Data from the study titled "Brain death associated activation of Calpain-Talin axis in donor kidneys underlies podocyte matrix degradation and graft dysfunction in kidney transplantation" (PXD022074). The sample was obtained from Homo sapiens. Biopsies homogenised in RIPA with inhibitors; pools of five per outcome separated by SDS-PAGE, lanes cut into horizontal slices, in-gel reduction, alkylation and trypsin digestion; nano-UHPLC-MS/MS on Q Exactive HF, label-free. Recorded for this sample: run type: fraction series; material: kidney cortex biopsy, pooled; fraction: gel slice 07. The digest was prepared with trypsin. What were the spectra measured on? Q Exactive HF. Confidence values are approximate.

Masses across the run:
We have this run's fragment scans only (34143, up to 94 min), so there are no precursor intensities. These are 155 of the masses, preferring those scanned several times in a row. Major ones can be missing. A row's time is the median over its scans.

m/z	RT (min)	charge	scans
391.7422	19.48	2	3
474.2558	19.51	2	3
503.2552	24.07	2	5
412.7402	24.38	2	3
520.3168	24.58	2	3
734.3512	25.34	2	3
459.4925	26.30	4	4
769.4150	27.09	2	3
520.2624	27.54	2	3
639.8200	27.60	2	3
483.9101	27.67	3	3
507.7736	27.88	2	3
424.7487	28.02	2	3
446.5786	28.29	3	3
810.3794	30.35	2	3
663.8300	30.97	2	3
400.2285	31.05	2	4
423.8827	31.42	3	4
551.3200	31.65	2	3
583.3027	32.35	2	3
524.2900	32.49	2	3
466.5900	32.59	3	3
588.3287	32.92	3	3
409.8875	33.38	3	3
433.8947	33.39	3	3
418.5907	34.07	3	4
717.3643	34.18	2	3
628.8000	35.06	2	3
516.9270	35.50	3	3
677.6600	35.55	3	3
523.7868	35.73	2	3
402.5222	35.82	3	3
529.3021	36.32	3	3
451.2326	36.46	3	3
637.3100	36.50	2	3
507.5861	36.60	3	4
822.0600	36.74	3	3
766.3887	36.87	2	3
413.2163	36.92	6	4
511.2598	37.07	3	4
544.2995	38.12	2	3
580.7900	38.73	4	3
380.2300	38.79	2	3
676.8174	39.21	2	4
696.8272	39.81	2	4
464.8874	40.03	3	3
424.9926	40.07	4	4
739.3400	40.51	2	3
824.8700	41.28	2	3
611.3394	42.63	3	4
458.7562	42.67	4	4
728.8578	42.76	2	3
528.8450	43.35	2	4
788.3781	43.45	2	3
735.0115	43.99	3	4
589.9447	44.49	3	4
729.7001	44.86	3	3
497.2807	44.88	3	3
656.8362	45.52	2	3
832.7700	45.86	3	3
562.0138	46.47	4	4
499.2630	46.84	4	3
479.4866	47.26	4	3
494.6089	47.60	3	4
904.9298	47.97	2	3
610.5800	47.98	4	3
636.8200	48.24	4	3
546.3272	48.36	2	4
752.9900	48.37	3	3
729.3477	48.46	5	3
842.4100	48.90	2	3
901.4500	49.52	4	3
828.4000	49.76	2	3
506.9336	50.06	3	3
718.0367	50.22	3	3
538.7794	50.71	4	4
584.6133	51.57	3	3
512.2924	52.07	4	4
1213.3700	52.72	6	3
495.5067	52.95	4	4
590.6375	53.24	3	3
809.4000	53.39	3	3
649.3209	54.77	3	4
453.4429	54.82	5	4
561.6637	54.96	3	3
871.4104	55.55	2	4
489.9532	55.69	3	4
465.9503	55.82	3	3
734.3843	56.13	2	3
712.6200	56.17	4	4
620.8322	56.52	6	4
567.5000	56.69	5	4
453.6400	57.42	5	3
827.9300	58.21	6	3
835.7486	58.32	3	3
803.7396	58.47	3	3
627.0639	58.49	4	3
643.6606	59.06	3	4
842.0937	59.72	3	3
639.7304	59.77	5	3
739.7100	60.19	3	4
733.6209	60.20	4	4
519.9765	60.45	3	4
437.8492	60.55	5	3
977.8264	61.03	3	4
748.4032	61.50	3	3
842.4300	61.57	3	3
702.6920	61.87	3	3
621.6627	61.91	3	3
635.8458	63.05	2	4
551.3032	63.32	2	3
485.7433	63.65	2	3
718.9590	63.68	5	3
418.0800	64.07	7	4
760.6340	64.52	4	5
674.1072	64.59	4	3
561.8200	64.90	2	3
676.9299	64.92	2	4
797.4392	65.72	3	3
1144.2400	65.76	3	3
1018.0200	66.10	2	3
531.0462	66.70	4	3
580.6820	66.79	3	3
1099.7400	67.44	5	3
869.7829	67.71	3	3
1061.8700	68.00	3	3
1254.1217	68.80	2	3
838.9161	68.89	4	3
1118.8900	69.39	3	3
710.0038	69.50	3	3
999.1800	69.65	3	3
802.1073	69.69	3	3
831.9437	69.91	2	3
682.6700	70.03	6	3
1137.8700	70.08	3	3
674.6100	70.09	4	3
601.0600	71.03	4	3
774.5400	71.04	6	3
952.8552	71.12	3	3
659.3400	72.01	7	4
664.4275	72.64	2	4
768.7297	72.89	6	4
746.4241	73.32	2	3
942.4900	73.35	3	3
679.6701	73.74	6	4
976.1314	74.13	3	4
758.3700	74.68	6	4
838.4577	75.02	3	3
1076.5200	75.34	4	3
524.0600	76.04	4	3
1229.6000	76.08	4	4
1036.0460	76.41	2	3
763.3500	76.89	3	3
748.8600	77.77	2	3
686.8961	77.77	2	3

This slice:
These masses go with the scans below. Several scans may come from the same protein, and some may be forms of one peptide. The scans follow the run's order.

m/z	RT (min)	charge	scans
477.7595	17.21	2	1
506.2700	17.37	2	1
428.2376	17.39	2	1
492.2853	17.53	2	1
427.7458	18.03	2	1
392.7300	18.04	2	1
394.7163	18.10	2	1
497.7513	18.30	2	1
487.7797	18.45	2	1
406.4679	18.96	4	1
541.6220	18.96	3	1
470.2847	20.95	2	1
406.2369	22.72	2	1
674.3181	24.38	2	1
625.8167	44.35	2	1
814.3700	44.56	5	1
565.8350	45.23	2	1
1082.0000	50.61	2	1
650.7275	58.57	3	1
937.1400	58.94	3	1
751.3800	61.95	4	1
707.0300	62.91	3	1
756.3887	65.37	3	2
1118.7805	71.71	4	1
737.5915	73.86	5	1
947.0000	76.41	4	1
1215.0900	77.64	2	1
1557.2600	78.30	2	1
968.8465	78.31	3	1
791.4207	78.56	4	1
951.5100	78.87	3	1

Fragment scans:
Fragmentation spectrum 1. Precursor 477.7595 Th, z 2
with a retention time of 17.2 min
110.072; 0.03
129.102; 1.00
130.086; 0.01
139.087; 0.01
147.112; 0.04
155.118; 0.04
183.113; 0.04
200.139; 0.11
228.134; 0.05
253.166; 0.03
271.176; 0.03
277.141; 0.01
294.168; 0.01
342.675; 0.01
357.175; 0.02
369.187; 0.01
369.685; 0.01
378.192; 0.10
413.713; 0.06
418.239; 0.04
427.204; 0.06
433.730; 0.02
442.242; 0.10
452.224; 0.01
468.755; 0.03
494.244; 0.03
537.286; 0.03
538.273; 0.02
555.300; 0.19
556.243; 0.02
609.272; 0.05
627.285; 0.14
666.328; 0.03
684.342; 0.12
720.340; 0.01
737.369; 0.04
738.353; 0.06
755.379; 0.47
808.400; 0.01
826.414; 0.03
Candidate peptides: {"AKAEHRDK": "confident, 99%"}
Fragment matches: 129.102: y1-H2O | 755.379: y6 | 555.300: y4 | 684.342: y5 | 200.139: b2 | 378.192: y6(2+) | 442.242: y7(2+) | 738.353: y6-NH3 | 418.239: y3 | 147.112: y1 | 183.113: b2-NH3 | 737.369: y6-H2O | 253.166: b3-H2O | 666.328: y5-H2O | 468.755: prec-H2O(2+) | 271.176: b3 | 537.286: y4-H2O | 110.072: imm. H | 494.244: int. AEHR | 538.273: y4-NH3 | 433.730: y7-NH3(2+) | 342.675: y5(2+) | 130.086: y1-NH3 | 369.187: y6-H2O(2+) | 294.168: int. HR | 808.400: b7

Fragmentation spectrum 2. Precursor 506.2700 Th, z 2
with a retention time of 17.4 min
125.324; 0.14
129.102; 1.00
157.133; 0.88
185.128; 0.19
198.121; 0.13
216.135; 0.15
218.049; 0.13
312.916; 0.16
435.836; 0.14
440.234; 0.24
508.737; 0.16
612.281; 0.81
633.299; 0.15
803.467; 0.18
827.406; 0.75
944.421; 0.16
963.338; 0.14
Candidate peptides: {"AISKGDQHR": "probable, 90%"}
Fragment matches: 157.133: a2 | 612.281: y5 | 827.406: y7 | 440.234: y3 | 185.128: b2 | 216.135: int. SK

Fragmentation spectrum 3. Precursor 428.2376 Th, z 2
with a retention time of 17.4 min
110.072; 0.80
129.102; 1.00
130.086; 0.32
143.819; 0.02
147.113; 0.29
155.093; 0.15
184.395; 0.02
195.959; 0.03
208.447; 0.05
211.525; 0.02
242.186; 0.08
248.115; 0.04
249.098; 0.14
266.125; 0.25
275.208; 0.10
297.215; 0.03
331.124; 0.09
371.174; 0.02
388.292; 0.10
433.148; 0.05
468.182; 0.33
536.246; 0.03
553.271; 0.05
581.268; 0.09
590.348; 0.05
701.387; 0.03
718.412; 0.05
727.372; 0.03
Candidate peptides: {"HQSDLKK": "confident, 99%"}
Fragment matches: 129.102: y1-H2O | 110.072: imm. H | 468.182: b4 | 130.086: y1-NH3 | 147.113: y1 | 266.125: b2 | 249.098: b2-NH3 | 388.292: y3 | 275.208: y2 | 331.124: int. QSD | 581.268: b5 | 242.186: int. LK | 553.271: a5 | 718.412: y6 | 590.348: y5 | 248.115: b2-H2O | 701.387: y6-NH3

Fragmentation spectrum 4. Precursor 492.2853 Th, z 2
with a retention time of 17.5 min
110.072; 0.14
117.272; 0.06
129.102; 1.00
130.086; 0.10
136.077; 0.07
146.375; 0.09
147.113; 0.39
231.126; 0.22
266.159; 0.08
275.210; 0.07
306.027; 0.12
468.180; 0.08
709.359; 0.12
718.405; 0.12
Relative to scan 3, the neutral mass is about 128.10 Da heavier. Recurring here: scan 3's y1, y2 and y6. Moved by the same mass: scan 3's b5 to 709.359 (b6 here).
Candidate peptides: {"KHQSDLKK": "probable, 90%"}
Fragment matches: 129.102: y1-H2O | 147.113: y1 | 110.072: imm. H | 709.359: b6 | 718.405: y6 | 130.086: y1-NH3 | 266.159: b2 | 468.180: int. HQSD | 275.210: y2

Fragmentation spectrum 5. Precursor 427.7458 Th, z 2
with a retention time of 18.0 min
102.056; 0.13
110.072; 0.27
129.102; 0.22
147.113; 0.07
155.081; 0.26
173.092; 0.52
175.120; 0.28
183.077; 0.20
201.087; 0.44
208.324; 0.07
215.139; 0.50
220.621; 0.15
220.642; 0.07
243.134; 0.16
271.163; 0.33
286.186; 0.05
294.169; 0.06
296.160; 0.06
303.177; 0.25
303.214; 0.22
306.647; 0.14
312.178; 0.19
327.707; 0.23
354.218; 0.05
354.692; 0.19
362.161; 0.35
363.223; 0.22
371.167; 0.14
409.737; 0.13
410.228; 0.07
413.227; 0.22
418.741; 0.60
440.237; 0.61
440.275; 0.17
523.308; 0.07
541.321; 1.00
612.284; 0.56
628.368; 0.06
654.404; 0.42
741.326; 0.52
Candidate peptides: {"EALTHRK": "confident, 99%"}
Fragment matches: 541.321: y4 | 418.741: prec-H2O(2+) | 173.092: a2 | 215.139: int. LT | 201.087: b2 | 654.404: y5 | 271.163: y4(2+) | 110.072: imm. H | 327.707: y5(2+) | 303.214: y2 | 129.102: y1-H2O | 363.223: y6(2+) | 183.077: b2-H2O | 354.692: b6(2+) | 440.275: y3 | 102.056: a1 | 523.308: y4-H2O | 147.113: y1 | 294.169: int. HR | 296.160: b3-H2O | 354.218: y6-H2O(2+) | 286.186: y2-NH3

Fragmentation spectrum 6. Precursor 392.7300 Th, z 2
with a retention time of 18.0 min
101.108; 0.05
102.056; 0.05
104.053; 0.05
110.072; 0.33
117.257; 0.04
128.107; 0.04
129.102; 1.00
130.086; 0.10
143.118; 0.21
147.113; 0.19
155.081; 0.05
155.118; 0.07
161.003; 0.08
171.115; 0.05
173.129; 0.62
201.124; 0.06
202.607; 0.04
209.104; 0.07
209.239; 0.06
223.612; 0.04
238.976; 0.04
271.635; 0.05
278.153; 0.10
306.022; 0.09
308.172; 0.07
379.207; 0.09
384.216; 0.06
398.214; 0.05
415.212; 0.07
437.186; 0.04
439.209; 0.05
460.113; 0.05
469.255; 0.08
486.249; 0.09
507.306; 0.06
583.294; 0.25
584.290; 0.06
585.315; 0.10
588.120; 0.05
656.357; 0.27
Candidate peptides: {"KAVAHMK": "confident, 99%"}
Fragment matches: 129.102: y1-H2O | 110.072: imm. H | 656.357: y6 | 147.113: y1 | 130.086: y1-NH3 | 278.153: y2 | 585.315: y5 | 379.207: int. AVAH | 486.249: y4 | 415.212: y3 | 308.172: int. VAH | 507.306: b5 | 384.216: prec-NH3(2+) | 104.053: imm. M | 101.108: a1 | 439.209: int. VAHM

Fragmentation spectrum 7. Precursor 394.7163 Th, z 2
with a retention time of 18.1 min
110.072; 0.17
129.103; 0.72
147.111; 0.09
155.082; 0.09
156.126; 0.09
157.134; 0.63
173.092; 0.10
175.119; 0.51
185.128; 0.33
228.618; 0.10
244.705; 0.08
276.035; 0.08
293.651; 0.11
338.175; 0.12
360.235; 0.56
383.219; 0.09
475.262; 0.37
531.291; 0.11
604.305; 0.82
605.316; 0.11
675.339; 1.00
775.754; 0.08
Candidate peptides: {"LAEDGKR": "confident, 99%"}
Fragment matches: 675.339: y6 | 604.305: y5 | 157.134: a2 | 360.235: y3 | 175.119: y1 | 475.262: y4 | 185.128: b2 | 338.175: y6(2+) | 293.651: y5-H2O(2+)

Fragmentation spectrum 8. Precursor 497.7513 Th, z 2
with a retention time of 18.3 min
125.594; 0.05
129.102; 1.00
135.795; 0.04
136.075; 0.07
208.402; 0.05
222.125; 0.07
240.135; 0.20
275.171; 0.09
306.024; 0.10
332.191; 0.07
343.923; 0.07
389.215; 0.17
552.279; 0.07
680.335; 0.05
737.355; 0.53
Candidate peptides: {"EKGGAYGGGAK": "confident, 99%"}
Fragment matches: 129.102: y1-H2O | 737.355: y9 | 240.135: b2-H2O | 389.215: y5 | 275.171: y3 | 332.191: y4 | 552.279: y6 | 136.075: imm. Y | 680.335: y8

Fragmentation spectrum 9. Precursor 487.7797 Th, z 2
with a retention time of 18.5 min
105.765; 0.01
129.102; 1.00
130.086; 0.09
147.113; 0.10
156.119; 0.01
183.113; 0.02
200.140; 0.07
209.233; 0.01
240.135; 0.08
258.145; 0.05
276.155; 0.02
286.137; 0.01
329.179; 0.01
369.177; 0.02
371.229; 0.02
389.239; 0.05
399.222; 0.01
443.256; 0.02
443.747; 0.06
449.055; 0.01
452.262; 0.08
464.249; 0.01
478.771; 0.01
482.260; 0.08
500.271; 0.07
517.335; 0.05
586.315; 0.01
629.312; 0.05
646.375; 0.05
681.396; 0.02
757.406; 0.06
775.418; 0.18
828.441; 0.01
Candidate peptides: {"AKEEKLEK": "confident, 99%"}
Fragment matches: 129.102: y1-H2O | 775.418: y6 | 147.113: y1 | 130.086: y1-NH3 | 452.262: y7(2+) | 500.271: int. EEKL | 200.140: b2 | 757.406: y6-H2O | 443.747: y7-NH3(2+) | 646.375: y5 | 517.335: y4 | 258.145: y2-H2O | 389.239: y3 | 371.229: y3-H2O | 183.113: b2-NH3 | 276.155: y2 | 443.256: y7-H2O(2+) | 681.396: b6-H2O | 478.771: prec-H2O(2+) | 329.179: b3 | 828.441: b7 | 586.315: b5

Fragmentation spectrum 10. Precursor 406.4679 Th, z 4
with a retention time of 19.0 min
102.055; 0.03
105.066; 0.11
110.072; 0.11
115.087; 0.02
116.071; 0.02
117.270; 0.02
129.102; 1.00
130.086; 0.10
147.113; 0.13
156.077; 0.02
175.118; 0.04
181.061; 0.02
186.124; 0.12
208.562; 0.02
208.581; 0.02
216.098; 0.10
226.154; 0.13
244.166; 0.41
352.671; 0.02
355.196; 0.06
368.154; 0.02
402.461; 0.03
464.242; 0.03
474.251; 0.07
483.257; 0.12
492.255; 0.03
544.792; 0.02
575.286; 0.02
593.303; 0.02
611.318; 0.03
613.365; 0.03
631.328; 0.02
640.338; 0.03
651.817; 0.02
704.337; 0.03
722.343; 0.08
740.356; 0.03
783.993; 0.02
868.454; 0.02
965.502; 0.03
Candidate peptides: {"KSQEGKPKEHTEPK": "confident, 99%"}
Fragment matches: 129.102: y1-H2O | 244.166: y2 | 147.113: y1 | 226.154: y2-H2O | 483.257: y8(2+) | 110.072: imm. H | 130.086: y1-NH3 | 722.343: y6-H2O | 474.251: y4 | 355.196: y3-H2O | 640.338: y11(2+) | 102.055: imm. E | 965.502: y8 | 611.318: y5 | 740.356: y6 | 492.255: int. PKEH | 593.303: y5-H2O | 631.328: y11-H2O(2+) | 868.454: y7 | 368.154: int. EHT

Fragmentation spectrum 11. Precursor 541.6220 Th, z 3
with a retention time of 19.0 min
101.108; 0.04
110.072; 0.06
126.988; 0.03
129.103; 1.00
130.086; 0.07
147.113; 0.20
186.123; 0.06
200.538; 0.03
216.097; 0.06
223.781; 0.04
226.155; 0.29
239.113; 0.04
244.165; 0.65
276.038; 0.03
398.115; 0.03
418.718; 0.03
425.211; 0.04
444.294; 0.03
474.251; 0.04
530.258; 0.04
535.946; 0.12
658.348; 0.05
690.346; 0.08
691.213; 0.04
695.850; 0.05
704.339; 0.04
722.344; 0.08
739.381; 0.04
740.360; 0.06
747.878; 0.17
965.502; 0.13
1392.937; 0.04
Same neutral mass as scan 10, in a different charge state and at about the same time. Recurring here: scan 10's y1, y2, y4, y6 and y8.
Candidate peptides: {"KSQEGKPKEHTEPK": "confident, 99%"}
Fragment matches: 129.103: y1-H2O | 244.165: y2 | 226.155: y2-H2O | 147.113: y1 | 747.878: y13(2+) | 965.502: y8 | 535.946: prec-NH3(3+) | 722.344: y6-H2O | 690.346: b12(2+) | 130.086: y1-NH3 | 740.360: y6 | 186.123: int. GK | 110.072: imm. H | 216.097: int. SQ | 658.348: b6 | 695.850: y12-NH3(2+) | 239.113: int. HT | 474.251: y4 | 101.108: a1 | 530.258: b5

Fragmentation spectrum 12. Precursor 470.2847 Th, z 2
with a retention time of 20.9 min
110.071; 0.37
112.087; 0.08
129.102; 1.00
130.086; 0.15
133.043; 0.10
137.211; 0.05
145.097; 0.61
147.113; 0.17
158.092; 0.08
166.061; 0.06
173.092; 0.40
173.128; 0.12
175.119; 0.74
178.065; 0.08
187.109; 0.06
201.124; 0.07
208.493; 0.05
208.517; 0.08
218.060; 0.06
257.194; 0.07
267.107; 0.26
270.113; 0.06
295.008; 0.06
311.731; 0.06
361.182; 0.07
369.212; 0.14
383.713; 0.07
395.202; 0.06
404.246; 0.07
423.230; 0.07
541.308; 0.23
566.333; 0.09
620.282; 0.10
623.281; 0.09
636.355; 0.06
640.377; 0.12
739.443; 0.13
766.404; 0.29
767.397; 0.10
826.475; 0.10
Candidate peptides: {"LSVVHEKK": "confident, 99%"}
Fragment matches: 129.102: y1-H2O | 110.071: imm. H | 541.308: y4 | 147.113: y1 | 130.086: y1-NH3 | 739.443: y6 | 640.377: y5 | 173.128: a2 | 826.475: y7 | 201.124: b2 | 257.194: y2-H2O | 404.246: y3 | 395.202: int. HEK

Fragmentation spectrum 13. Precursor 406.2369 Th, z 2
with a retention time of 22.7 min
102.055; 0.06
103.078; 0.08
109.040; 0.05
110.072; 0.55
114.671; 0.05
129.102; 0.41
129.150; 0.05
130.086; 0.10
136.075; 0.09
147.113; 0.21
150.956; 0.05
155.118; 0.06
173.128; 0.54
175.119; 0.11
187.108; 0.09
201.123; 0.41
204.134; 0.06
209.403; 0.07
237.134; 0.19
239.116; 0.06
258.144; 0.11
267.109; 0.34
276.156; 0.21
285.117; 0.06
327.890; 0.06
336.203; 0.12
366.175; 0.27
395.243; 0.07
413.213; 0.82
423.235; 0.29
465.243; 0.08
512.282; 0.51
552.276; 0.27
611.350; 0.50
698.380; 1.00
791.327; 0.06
Compared with scan 12, this peptide measures about 128.10 Da lighter. Shared peaks include scan 12's b2 and y1. Moved by the same mass: that scan's y3 to 276.156 (y2 here), y4 to 413.213 (y3 here), y5 to 512.282 (y4 here), y6 to 611.350 (y5 here), y7 to 698.380 (y6 here).
Candidate peptides: {"LSVVHEK": "confident, 99%"}
Fragment matches: 698.380: y6 | 413.213: y3 | 110.072: imm. H | 173.128: a2 | 512.282: y4 | 611.350: y5 | 129.102: y1-H2O | 201.123: b2 | 267.109: int. HE | 423.235: int. SVVH | 366.175: int. VHE | 147.113: y1 | 276.156: y2 | 237.134: int. VH | 336.203: int. VVH | 258.144: y2-H2O | 130.086: y1-NH3 | 187.108: int. SV | 465.243: int. VVHE | 102.055: imm. E | 239.116: int. HE-CO

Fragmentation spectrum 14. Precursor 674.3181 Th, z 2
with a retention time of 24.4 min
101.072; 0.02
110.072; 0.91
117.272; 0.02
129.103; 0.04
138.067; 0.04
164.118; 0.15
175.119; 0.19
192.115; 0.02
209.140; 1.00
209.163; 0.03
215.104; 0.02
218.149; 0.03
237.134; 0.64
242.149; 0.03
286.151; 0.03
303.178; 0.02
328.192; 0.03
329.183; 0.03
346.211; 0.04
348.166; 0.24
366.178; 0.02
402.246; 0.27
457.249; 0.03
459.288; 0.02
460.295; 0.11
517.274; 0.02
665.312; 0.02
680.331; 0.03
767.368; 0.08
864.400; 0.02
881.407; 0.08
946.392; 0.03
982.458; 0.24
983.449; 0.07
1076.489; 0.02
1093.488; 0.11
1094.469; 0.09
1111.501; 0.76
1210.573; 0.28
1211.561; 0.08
Candidate peptides: {"HVETNSYDVQR": "confident, 99%"}
Fragment matches: 209.140: a2 | 110.072: imm. H | 1111.501: y9 | 237.134: b2 | 1210.573: y10 | 402.246: y3 | 348.166: b3-H2O | 982.458: y8 | 175.119: y1 | 1093.488: y9-H2O | 1094.469: y9-NH3 | 881.407: y7 | 767.368: y6 | 680.331: y5 | 946.392: b8 | 286.151: y2-NH3 | 101.072: imm. Q | 215.104: int. DV | 517.274: y4 | 366.178: b3 | 303.178: y2 | 665.312: prec-H2O(2+)

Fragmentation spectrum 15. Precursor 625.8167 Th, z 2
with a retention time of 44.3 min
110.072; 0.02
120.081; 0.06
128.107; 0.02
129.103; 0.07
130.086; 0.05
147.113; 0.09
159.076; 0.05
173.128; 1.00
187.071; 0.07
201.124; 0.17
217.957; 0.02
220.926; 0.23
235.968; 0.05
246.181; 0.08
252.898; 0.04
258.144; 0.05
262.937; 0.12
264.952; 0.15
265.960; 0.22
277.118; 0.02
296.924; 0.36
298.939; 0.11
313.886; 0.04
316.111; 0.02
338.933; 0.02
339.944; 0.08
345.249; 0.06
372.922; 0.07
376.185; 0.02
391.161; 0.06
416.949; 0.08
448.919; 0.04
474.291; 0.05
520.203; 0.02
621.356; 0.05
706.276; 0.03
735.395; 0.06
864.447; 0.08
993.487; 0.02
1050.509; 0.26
Candidate peptides: {"SLGEENFEVVK": "confident, 99%"}
Fragment matches: 173.128: a2 | 1050.509: y9 | 201.124: b2 | 147.113: y1 | 246.181: y2 | 864.447: y7 | 187.071: int. GE | 129.103: y1-H2O | 735.395: y6 | 120.081: imm. F | 391.161: int. ENF | 345.249: y3 | 258.144: b3 | 474.291: y4 | 621.356: y5 | 159.076: int. GE-CO | 130.086: y1-NH3 | 520.203: int. EENF | 277.118: int. FE | 993.487: y8 | 376.185: int. FEV | 316.111: int. GEE

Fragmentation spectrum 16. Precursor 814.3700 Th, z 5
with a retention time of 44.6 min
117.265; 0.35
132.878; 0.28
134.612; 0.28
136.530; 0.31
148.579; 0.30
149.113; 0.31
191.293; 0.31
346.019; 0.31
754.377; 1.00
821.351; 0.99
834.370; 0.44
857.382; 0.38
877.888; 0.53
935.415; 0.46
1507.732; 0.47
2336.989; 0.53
Candidate peptides: {"SEDSKKPADDQDPIDALSGDLDSC[+57.0215]PSTTETSQNTAKDK at M+1": "possible, 55%"}
Fragment matches: 754.377: y14(2+) | 821.351: b15(2+) | 877.888: y16(2+) | 1507.732: y14 | 935.415: y17(2+) | 834.370: y15(2+)

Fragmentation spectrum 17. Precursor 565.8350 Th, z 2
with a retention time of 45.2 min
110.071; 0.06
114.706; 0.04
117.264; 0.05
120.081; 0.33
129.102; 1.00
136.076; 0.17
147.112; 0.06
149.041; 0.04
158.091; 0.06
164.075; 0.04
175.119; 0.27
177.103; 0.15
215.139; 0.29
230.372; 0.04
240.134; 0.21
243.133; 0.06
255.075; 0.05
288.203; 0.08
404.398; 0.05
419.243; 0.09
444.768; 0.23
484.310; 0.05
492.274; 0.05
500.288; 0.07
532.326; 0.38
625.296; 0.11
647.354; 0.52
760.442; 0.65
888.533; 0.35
Candidate peptides: {"LEKLDIMIR": "confident, 99%"}
Fragment matches: 760.442: y6 | 647.354: y5 | 532.326: y4 | 888.533: y7 | 215.139: a2 | 175.119: y1 | 444.768: y7(2+) | 419.243: y3 | 288.203: y2 | 500.288: y8-H2O(2+) | 243.133: b2 | 158.091: y1-NH3 | 484.310: b4

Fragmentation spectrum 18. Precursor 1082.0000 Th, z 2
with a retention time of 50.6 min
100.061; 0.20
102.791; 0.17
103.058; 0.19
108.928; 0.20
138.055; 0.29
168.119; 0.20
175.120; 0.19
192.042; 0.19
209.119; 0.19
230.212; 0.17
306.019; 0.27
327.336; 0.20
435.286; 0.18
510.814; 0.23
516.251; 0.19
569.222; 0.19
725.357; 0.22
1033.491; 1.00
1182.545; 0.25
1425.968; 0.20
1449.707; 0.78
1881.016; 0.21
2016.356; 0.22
Candidate peptides: unknown

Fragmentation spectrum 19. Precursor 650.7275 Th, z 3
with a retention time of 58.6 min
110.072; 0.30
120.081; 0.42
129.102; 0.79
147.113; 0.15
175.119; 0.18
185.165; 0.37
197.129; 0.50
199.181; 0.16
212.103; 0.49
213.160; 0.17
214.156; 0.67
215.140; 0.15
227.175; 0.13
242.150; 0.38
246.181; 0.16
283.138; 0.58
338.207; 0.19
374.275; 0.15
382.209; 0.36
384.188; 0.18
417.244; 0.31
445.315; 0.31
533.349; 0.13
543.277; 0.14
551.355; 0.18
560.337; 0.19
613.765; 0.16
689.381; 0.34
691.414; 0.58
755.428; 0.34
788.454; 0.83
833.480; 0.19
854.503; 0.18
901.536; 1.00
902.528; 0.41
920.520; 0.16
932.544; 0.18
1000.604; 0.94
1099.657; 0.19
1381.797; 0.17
Candidate peptides: {"QLLLTPNAVVIVEDAKVK": "confident, 99%"}
Fragment matches: 901.536: y8 | 1000.604: y9 | 788.454: y7 | 129.102: y1-H2O | 214.156: a2 | 691.414: y13(2+) | 283.138: int. PNA | 197.129: int. LT-H2O | 212.103: int. PN | 902.528: b17(2+) | 242.150: b2 | 185.165: int. VI-CO | 382.209: int. PNAV | 689.381: y6 | 445.315: y4 | 1099.657: y10 | 338.207: b3-NH3 | 833.480: b8-H2O | 560.337: y5 | 932.544: b9-H2O | 551.355: b5-H2O | 384.188: int. TPNA | 213.160: int. VI | 1381.797: y13 | 246.181: y2 | 199.181: int. LL-CO | 215.140: int. LT | 147.113: y1 | 374.275: y3 | 227.175: int. LL

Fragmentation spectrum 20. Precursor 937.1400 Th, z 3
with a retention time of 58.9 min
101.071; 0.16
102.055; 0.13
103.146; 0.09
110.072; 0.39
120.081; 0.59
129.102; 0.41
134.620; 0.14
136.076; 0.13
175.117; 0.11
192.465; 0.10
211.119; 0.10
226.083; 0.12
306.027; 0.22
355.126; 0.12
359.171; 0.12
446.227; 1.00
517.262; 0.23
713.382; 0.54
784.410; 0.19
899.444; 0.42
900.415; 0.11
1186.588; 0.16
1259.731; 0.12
Candidate peptides: {"FTQQDIDEAKLSVFSTVDAPVAPSDK at M+1": "possible, 60%"}
Fragment matches: 446.227: y4 | 120.081: imm. F | 713.382: y7 | 899.444: y9 | 129.102: y1-H2O | 517.262: y5 | 784.410: y8 | 101.071: imm. Q | 1186.588: y12 | 102.055: imm. E | 359.171: b3-H2O

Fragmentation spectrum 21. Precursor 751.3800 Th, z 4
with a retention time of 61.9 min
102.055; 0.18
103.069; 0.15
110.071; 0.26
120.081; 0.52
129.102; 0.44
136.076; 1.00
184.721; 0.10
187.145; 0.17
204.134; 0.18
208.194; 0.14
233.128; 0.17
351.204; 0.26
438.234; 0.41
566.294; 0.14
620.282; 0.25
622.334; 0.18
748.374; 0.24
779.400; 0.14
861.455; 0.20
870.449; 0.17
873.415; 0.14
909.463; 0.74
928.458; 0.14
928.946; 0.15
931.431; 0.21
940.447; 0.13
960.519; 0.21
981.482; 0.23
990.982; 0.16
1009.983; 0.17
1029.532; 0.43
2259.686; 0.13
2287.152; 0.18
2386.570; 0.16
Candidate peptides: {"LSHNGIFTLYSYRDPN[+0.9840]TIETLQSFGK": "possible, 50%", "LSHNGIFTLYSYRDPNTIETLQSFGK at M+1": "unlikely, 15%", "LSHN[+0.9840]GIFTLYSYRDPNTIETLQSFGK": "unlikely, 5%"}
Fragment matches for the first candidate: 136.076: imm. Y | 909.463: y8 | 120.081: imm. F | 129.102: y1-H2O | 438.234: y4 | 110.071: imm. H | 351.204: y3 | 931.431: b16-H2O(2+) | 622.334: b6 | 102.055: imm. E | 204.134: y2 | 870.449: b8 | 990.982: b17(2+) | 928.946: y16(2+) | 566.294: y5 | 940.447: b16(2+)

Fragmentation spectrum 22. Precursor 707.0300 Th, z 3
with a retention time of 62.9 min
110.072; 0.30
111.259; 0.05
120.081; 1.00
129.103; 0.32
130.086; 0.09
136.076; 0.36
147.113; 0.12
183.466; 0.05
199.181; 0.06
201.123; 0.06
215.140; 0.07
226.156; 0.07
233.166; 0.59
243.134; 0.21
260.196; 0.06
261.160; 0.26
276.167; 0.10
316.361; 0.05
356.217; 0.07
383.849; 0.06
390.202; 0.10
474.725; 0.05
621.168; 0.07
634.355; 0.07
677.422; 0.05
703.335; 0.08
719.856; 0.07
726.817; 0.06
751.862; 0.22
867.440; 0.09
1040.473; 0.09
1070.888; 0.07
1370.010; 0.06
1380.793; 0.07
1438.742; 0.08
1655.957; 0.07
Candidate peptides: {"FLELLPKDSDYYNM[+15.9949]LLK at M+1": "probable, 90%"}
Fragment matches: 120.081: imm. F | 233.166: a2 | 136.076: imm. Y | 129.103: y1-H2O | 261.160: b2 | 751.862: y12(2+) | 243.134: int. LE | 147.113: y1 | 390.202: b3 | 130.086: y1-NH3 | 703.335: y11(2+) | 634.355: y5 | 226.156: int. PK | 356.217: int. LEL | 215.140: int. LE-CO | 260.196: y2

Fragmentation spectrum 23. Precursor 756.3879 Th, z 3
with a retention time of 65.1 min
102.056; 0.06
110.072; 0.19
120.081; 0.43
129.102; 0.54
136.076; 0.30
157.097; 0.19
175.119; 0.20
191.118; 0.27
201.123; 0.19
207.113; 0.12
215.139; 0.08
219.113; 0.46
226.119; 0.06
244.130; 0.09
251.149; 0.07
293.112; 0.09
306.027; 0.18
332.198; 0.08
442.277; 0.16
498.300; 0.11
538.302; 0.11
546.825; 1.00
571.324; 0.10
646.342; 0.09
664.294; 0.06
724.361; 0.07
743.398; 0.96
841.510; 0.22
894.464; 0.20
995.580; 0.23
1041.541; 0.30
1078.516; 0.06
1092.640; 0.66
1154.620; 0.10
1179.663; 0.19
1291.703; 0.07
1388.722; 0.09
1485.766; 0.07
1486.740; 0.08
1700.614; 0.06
Candidate peptides: {"GVSFYEVPPHLFAVADTVYR": "confident, 99%"}
Fragment matches: 743.398: y13(2+) | 129.102: a2 | 219.113: int. FA | 120.081: imm. F | 1041.541: y9 | 136.076: imm. Y | 191.118: int. FA-CO | 894.464: y8 | 175.119: y1 | 110.072: imm. H | 157.097: b2 | 201.123: int. TV | 538.302: y4 | 1154.620: y10 | 646.342: y11(2+) | 1388.722: y12 | 244.130: b3 | 293.112: int. YE | 332.198: int. LFA | 1485.766: y13 | 724.361: y6 | 251.149: int. HL | 102.056: imm. E | 226.119: b3-H2O

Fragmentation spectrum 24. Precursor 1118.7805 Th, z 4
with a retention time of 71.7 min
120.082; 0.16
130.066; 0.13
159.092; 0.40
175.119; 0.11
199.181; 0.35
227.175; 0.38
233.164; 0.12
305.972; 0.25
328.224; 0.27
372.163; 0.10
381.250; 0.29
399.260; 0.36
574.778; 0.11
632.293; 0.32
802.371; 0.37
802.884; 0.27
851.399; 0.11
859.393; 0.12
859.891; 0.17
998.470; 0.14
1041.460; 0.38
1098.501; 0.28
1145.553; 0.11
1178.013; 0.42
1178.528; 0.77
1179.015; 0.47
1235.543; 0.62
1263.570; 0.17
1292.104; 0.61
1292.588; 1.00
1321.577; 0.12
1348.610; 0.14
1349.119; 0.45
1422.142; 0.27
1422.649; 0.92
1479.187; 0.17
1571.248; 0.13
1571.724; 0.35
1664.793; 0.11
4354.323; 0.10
Candidate peptides: {"LLTALNEC[+57.0215]TEWGQIFILDC[+57.0215]LSNYNPKDDREAQSIC[+57.0215]ER": "probable, 90%"}
Fragment matches: 1235.543: y20(2+) | 1292.104: y21(2+) | 1178.013: y19(2+) | 159.092: imm. W | 227.175: b2 | 1041.460: y17(2+) | 802.371: y13(2+) | 399.260: b4 | 199.181: a2 | 632.293: y10(2+) | 381.250: b4-H2O | 1422.142: y23(2+) | 328.224: b3 | 1263.570: y10 | 859.891: y14(2+) iso1 | 120.082: imm. F | 1348.610: y22(2+) | 1571.248: y26(2+) | 859.393: y14(2+) | 574.778: y9(2+) | 175.119: y1 | 1145.553: b10 | 372.163: int. WGQ

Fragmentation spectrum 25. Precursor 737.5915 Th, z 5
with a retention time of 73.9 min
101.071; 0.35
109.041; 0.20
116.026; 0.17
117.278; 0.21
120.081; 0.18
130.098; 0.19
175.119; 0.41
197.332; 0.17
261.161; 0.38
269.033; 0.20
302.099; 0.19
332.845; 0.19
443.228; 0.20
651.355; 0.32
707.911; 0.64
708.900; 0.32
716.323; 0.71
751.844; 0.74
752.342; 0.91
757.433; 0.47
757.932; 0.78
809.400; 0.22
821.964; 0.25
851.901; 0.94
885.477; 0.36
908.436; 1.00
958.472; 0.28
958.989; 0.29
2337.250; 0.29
Candidate peptides: {"LFLKKPSETQELVQQVLSLATQDSDNPDLRDR": "probable, 90%"}
Fragment matches: 908.436: y16(2+) | 851.901: y15(2+) | 752.342: y13(2+) iso1 | 757.932: b13(2+) iso1 | 751.844: y13(2+) | 716.323: y12(2+) | 707.911: b12(2+) | 757.433: b13(2+) | 175.119: y1 | 261.161: b2 | 885.477: b15(2+) | 101.071: imm. Q | 651.355: b11(2+) | 443.228: y7(2+) | 120.081: imm. F

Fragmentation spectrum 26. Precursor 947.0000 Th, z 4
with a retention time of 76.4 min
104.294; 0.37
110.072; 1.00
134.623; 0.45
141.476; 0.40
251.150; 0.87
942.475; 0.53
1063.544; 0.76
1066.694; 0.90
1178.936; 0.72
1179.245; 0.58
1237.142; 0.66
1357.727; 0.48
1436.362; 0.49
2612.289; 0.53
Candidate peptides: {"HLSTGTMTGLAIQYALNIAFSEAEGARPLRENVPR at M+1": "possible, 60%"}
Fragment matches: 110.072: imm. H | 251.150: b2 | 1063.544: y19(2+) | 1237.142: y22(2+) | 942.475: prec-NH3(4+) | 1357.727: y24(2+)

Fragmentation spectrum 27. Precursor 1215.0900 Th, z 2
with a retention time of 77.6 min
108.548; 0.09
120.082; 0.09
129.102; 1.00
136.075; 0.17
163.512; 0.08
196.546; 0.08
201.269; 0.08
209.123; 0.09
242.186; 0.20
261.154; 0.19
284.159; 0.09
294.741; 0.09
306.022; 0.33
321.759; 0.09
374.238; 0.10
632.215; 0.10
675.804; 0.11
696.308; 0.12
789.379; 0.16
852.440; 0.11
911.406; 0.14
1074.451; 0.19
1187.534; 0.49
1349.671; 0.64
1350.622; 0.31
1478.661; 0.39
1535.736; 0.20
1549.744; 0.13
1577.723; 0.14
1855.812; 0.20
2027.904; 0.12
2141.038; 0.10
Candidate peptides: {"C[+39.9949]RAPEVSQYIYQVYDSILKN": "likely, 70%"}
Fragment matches: 1187.534: b10 | 1478.661: b12 | 1350.622: b11 | 242.186: int. LK | 1855.812: b15 | 261.154: y2 | 1074.451: b9 | 136.075: imm. Y | 789.379: b13(2+) | 911.406: b8 | 1577.723: b13 | 1549.744: a13 | 696.308: b6 | 675.804: b11(2+) | 852.440: y7 | 374.238: y3

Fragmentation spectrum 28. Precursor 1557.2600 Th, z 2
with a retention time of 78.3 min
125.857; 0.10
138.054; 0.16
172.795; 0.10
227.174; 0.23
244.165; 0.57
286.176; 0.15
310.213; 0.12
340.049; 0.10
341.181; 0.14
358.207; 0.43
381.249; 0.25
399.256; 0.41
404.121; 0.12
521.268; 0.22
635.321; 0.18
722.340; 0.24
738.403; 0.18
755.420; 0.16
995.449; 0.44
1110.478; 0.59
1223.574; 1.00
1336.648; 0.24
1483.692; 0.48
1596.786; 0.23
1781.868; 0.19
Candidate peptides: {"LLTALNEC[+57.0215]TEWGQIFILDC[+57.0215]LSNYNPK at M+1": "confident, 98%"}
Fragment matches: 1223.574: y10 | 1110.478: y9 | 244.165: y2 | 1483.692: y12 | 995.449: y8 | 358.207: y3 | 399.256: b4 | 381.249: b4-H2O | 1336.648: y11 | 722.340: y6 | 227.174: b2 | 1596.786: y13 | 521.268: y4 | 1781.868: y15 | 738.403: b7-NH3 | 635.321: y5 | 755.420: b7 | 286.176: int. LTA | 341.181: y3-NH3 | 310.213: b3-H2O | 404.121: int. NEC[+57.0215]

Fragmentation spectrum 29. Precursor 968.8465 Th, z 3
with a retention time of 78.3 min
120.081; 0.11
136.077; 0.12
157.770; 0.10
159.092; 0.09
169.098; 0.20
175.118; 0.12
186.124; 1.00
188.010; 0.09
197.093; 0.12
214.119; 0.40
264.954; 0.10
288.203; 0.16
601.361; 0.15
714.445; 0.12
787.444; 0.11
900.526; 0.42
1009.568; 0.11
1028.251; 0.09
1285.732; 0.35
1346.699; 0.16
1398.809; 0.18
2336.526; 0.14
Candidate peptides: {"NVEGQDMLYQSLKLTNGIWILAELR": "probable, 90%"}
Fragment matches: 186.124: a2 | 900.526: y7 | 214.119: b2 | 1285.732: y11 | 1398.809: y12 | 288.203: y2 | 601.361: y5 | 197.093: b2-NH3 | 136.077: imm. Y | 714.445: y6 | 175.118: y1 | 1009.568: y17(2+) | 159.092: imm. W

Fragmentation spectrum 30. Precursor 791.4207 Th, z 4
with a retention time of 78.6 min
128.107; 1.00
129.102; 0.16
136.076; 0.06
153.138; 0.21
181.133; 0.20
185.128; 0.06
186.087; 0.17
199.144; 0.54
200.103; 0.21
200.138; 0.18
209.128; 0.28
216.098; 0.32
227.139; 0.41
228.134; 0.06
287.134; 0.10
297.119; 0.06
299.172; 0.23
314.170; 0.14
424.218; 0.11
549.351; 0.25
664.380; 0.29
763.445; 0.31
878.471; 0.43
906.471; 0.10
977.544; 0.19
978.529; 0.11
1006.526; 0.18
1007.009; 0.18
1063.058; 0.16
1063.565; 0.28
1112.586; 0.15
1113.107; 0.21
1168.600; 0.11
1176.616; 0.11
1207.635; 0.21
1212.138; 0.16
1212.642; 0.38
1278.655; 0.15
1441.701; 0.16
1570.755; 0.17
Candidate peptides: {"[+42.0106]-LASQANIAQVLAELKEYATEVDVDFVRK": "likely, 75%"}
Fragment matches: 128.107: a1 | 199.144: a2 | 878.471: y7 | 227.139: b2 | 1212.642: y21(2+) iso1 | 216.098: int. SQ | 763.445: y6 | 664.380: y5 | 1063.565: y18(2+) iso1 | 209.128: b2-H2O | 549.351: y4 | 299.172: int. ANI | 200.103: int. QA | 1207.635: y10 | 977.544: y8 | 200.138: int. NI-CO | 1006.526: y17(2+) | 1570.755: y13 | 186.087: int. AN | 1063.058: y18(2+) | 1212.138: y21(2+) | 129.102: y1-H2O | 1278.655: y11 | 1112.586: y19(2+) | 314.170: b3 | 978.529: b18(2+) | 1176.616: y20(2+) | 424.218: b4-H2O | 906.471: y15(2+) | 287.134: int. ASQ | 136.076: imm. Y | 228.134: int. NI | 185.128: int. IA

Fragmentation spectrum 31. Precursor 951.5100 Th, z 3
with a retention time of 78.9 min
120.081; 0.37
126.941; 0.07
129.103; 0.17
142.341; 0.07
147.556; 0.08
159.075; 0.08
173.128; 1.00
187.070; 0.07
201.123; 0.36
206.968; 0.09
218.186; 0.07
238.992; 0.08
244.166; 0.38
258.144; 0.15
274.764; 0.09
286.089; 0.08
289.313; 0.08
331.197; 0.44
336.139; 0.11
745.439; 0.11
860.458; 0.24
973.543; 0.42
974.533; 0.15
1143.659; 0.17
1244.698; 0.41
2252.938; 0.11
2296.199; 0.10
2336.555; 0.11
Candidate peptides: {"SLGEENFEVVKQFVTGIIDSLTISPK at M+2": "likely, 70%", "SLGEEN[+0.9840]FEVVKQFVTGIIDSLTISPK at M+1": "unlikely, 15%"}
The extra dalton could be deamidation or an isotope peak.
Fragment matches for the first candidate: 173.128: a2 | 331.197: y3 | 973.543: y9 | 1244.698: y12 | 244.166: y2 | 120.081: imm. F | 201.123: b2 | 860.458: y8 | 129.103: y1-H2O | 1143.659: y11 | 258.144: b3 | 745.439: y7 | 159.075: int. TG | 187.070: int. GE

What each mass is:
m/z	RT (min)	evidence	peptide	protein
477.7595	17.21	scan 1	AKAEHRDK	CAST
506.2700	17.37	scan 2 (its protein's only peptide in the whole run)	AISKGDQHR	OSBPL5 (rests on one peptide)
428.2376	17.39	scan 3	HQSDLKK	CD34
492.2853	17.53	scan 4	KHQSDLKK	CD34
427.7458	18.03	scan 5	EALTHRK	MYO1C (or a close relative)
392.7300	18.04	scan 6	KAVAHMK	MATN2
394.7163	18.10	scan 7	LAEDGKR	MATN2
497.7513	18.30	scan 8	EKGGAYGGGAK	PITRM1
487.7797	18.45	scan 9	AKEEKLEK	CAST
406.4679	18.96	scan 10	KSQEGKPKEHTEPK	CAST
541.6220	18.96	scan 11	KSQEGKPKEHTEPK	CAST
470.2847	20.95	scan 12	LSVVHEKK	CAST
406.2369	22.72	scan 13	LSVVHEK	CAST
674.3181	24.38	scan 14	HVETNSYDVQR	VIL1
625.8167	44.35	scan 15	SLGEENFEVVK	MATN2
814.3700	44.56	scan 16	SEDSKKPADDQDPIDALSGDLDSC[+57.0215]PSTTETSQNTAKDK at M+1 (uncertain)	CAST, if the peptide is right
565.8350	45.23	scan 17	LEKLDIMIR	AP2B1 (or a close relative)
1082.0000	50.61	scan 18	no label	-
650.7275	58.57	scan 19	QLLLTPNAVVIVEDAKVK	MYO1C
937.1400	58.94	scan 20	FTQQDIDEAKLSVFSTVDAPVAPSDK at M+1 (uncertain)	PITRM1, if the peptide is right
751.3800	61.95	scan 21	LSHNGIFTLYSYRDPN[+0.9840]TIETLQSFGK (only a guess)	PITRM1, if the peptide is right
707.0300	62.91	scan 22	FLELLPKDSDYYNM[+15.9949]LLK at M+1	AP2B1
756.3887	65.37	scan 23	GVSFYEVPPHLFAVADTVYR	MYO1C
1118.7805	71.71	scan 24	LLTALNEC[+57.0215]TEWGQIFILDC[+57.0215]LSNYNPKDDREAQSIC[+57.0215]ER	AP2B1
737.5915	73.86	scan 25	LFLKKPSETQELVQQVLSLATQDSDNPDLRDR	AP2B1
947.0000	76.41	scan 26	HLSTGTMTGLAIQYALNIAFSEAEGARPLRENVPR at M+1 (uncertain)	MATN2, if the peptide is right
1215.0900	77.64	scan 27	C[+39.9949]RAPEVSQYIYQVYDSILKN (uncertain)	AP2B1, if the peptide is right
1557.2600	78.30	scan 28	LLTALNEC[+57.0215]TEWGQIFILDC[+57.0215]LSNYNPK at M+1	AP2B1
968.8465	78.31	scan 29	NVEGQDMLYQSLKLTNGIWILAELR	AP2B1
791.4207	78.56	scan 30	[+42.0106]-LASQANIAQVLAELKEYATEVDVDFVRK (uncertain)	AP2B1 (or a close relative), if the peptide is right
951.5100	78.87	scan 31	SLGEENFEVVKQFVTGIIDSLTISPK at M+2 (uncertain)	MATN2

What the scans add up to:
- Scans 1, 9, 10, 11, 12 and 13: 5 peptides of Calpastatin (CAST, P20810). These scans cover residues 44-64, 320-327 and 599-606 of its 708 residues. Scan 16 may belong here too.
- Scans 3 and 4: 2 peptides of Hematopoietic progenitor cell antigen CD34 (CD34, P28906). These scans cover residues 262-269 of its 385 residues.
- Scans 5, 19 and 23: 3 peptides of Unconventional myosin-Ic (MYO1C, O00159). These scans cover residues 106-125, 351-357 and 939-956 of its 1063 residues. 1 of the peptides could also come from a close relative.
- Scans 6, 7, 15 and 31: 4 peptides of Matrilin-2 (MATN2, O00339). These scans cover residues 311-317, 665-690 and 720-726 of its 956 residues. Scan 26 may belong here too.
- Scans 17, 22, 24, 25, 28 and 29: 6 peptides of AP-2 complex subunit beta (AP2B1, P63010). These scans cover residues 207-243, 266-282, 336-344, 491-522 and 880-904 of its 937 residues. 1 of the peptides could also come from a close relative. Scans 27 and 30 may belong here too.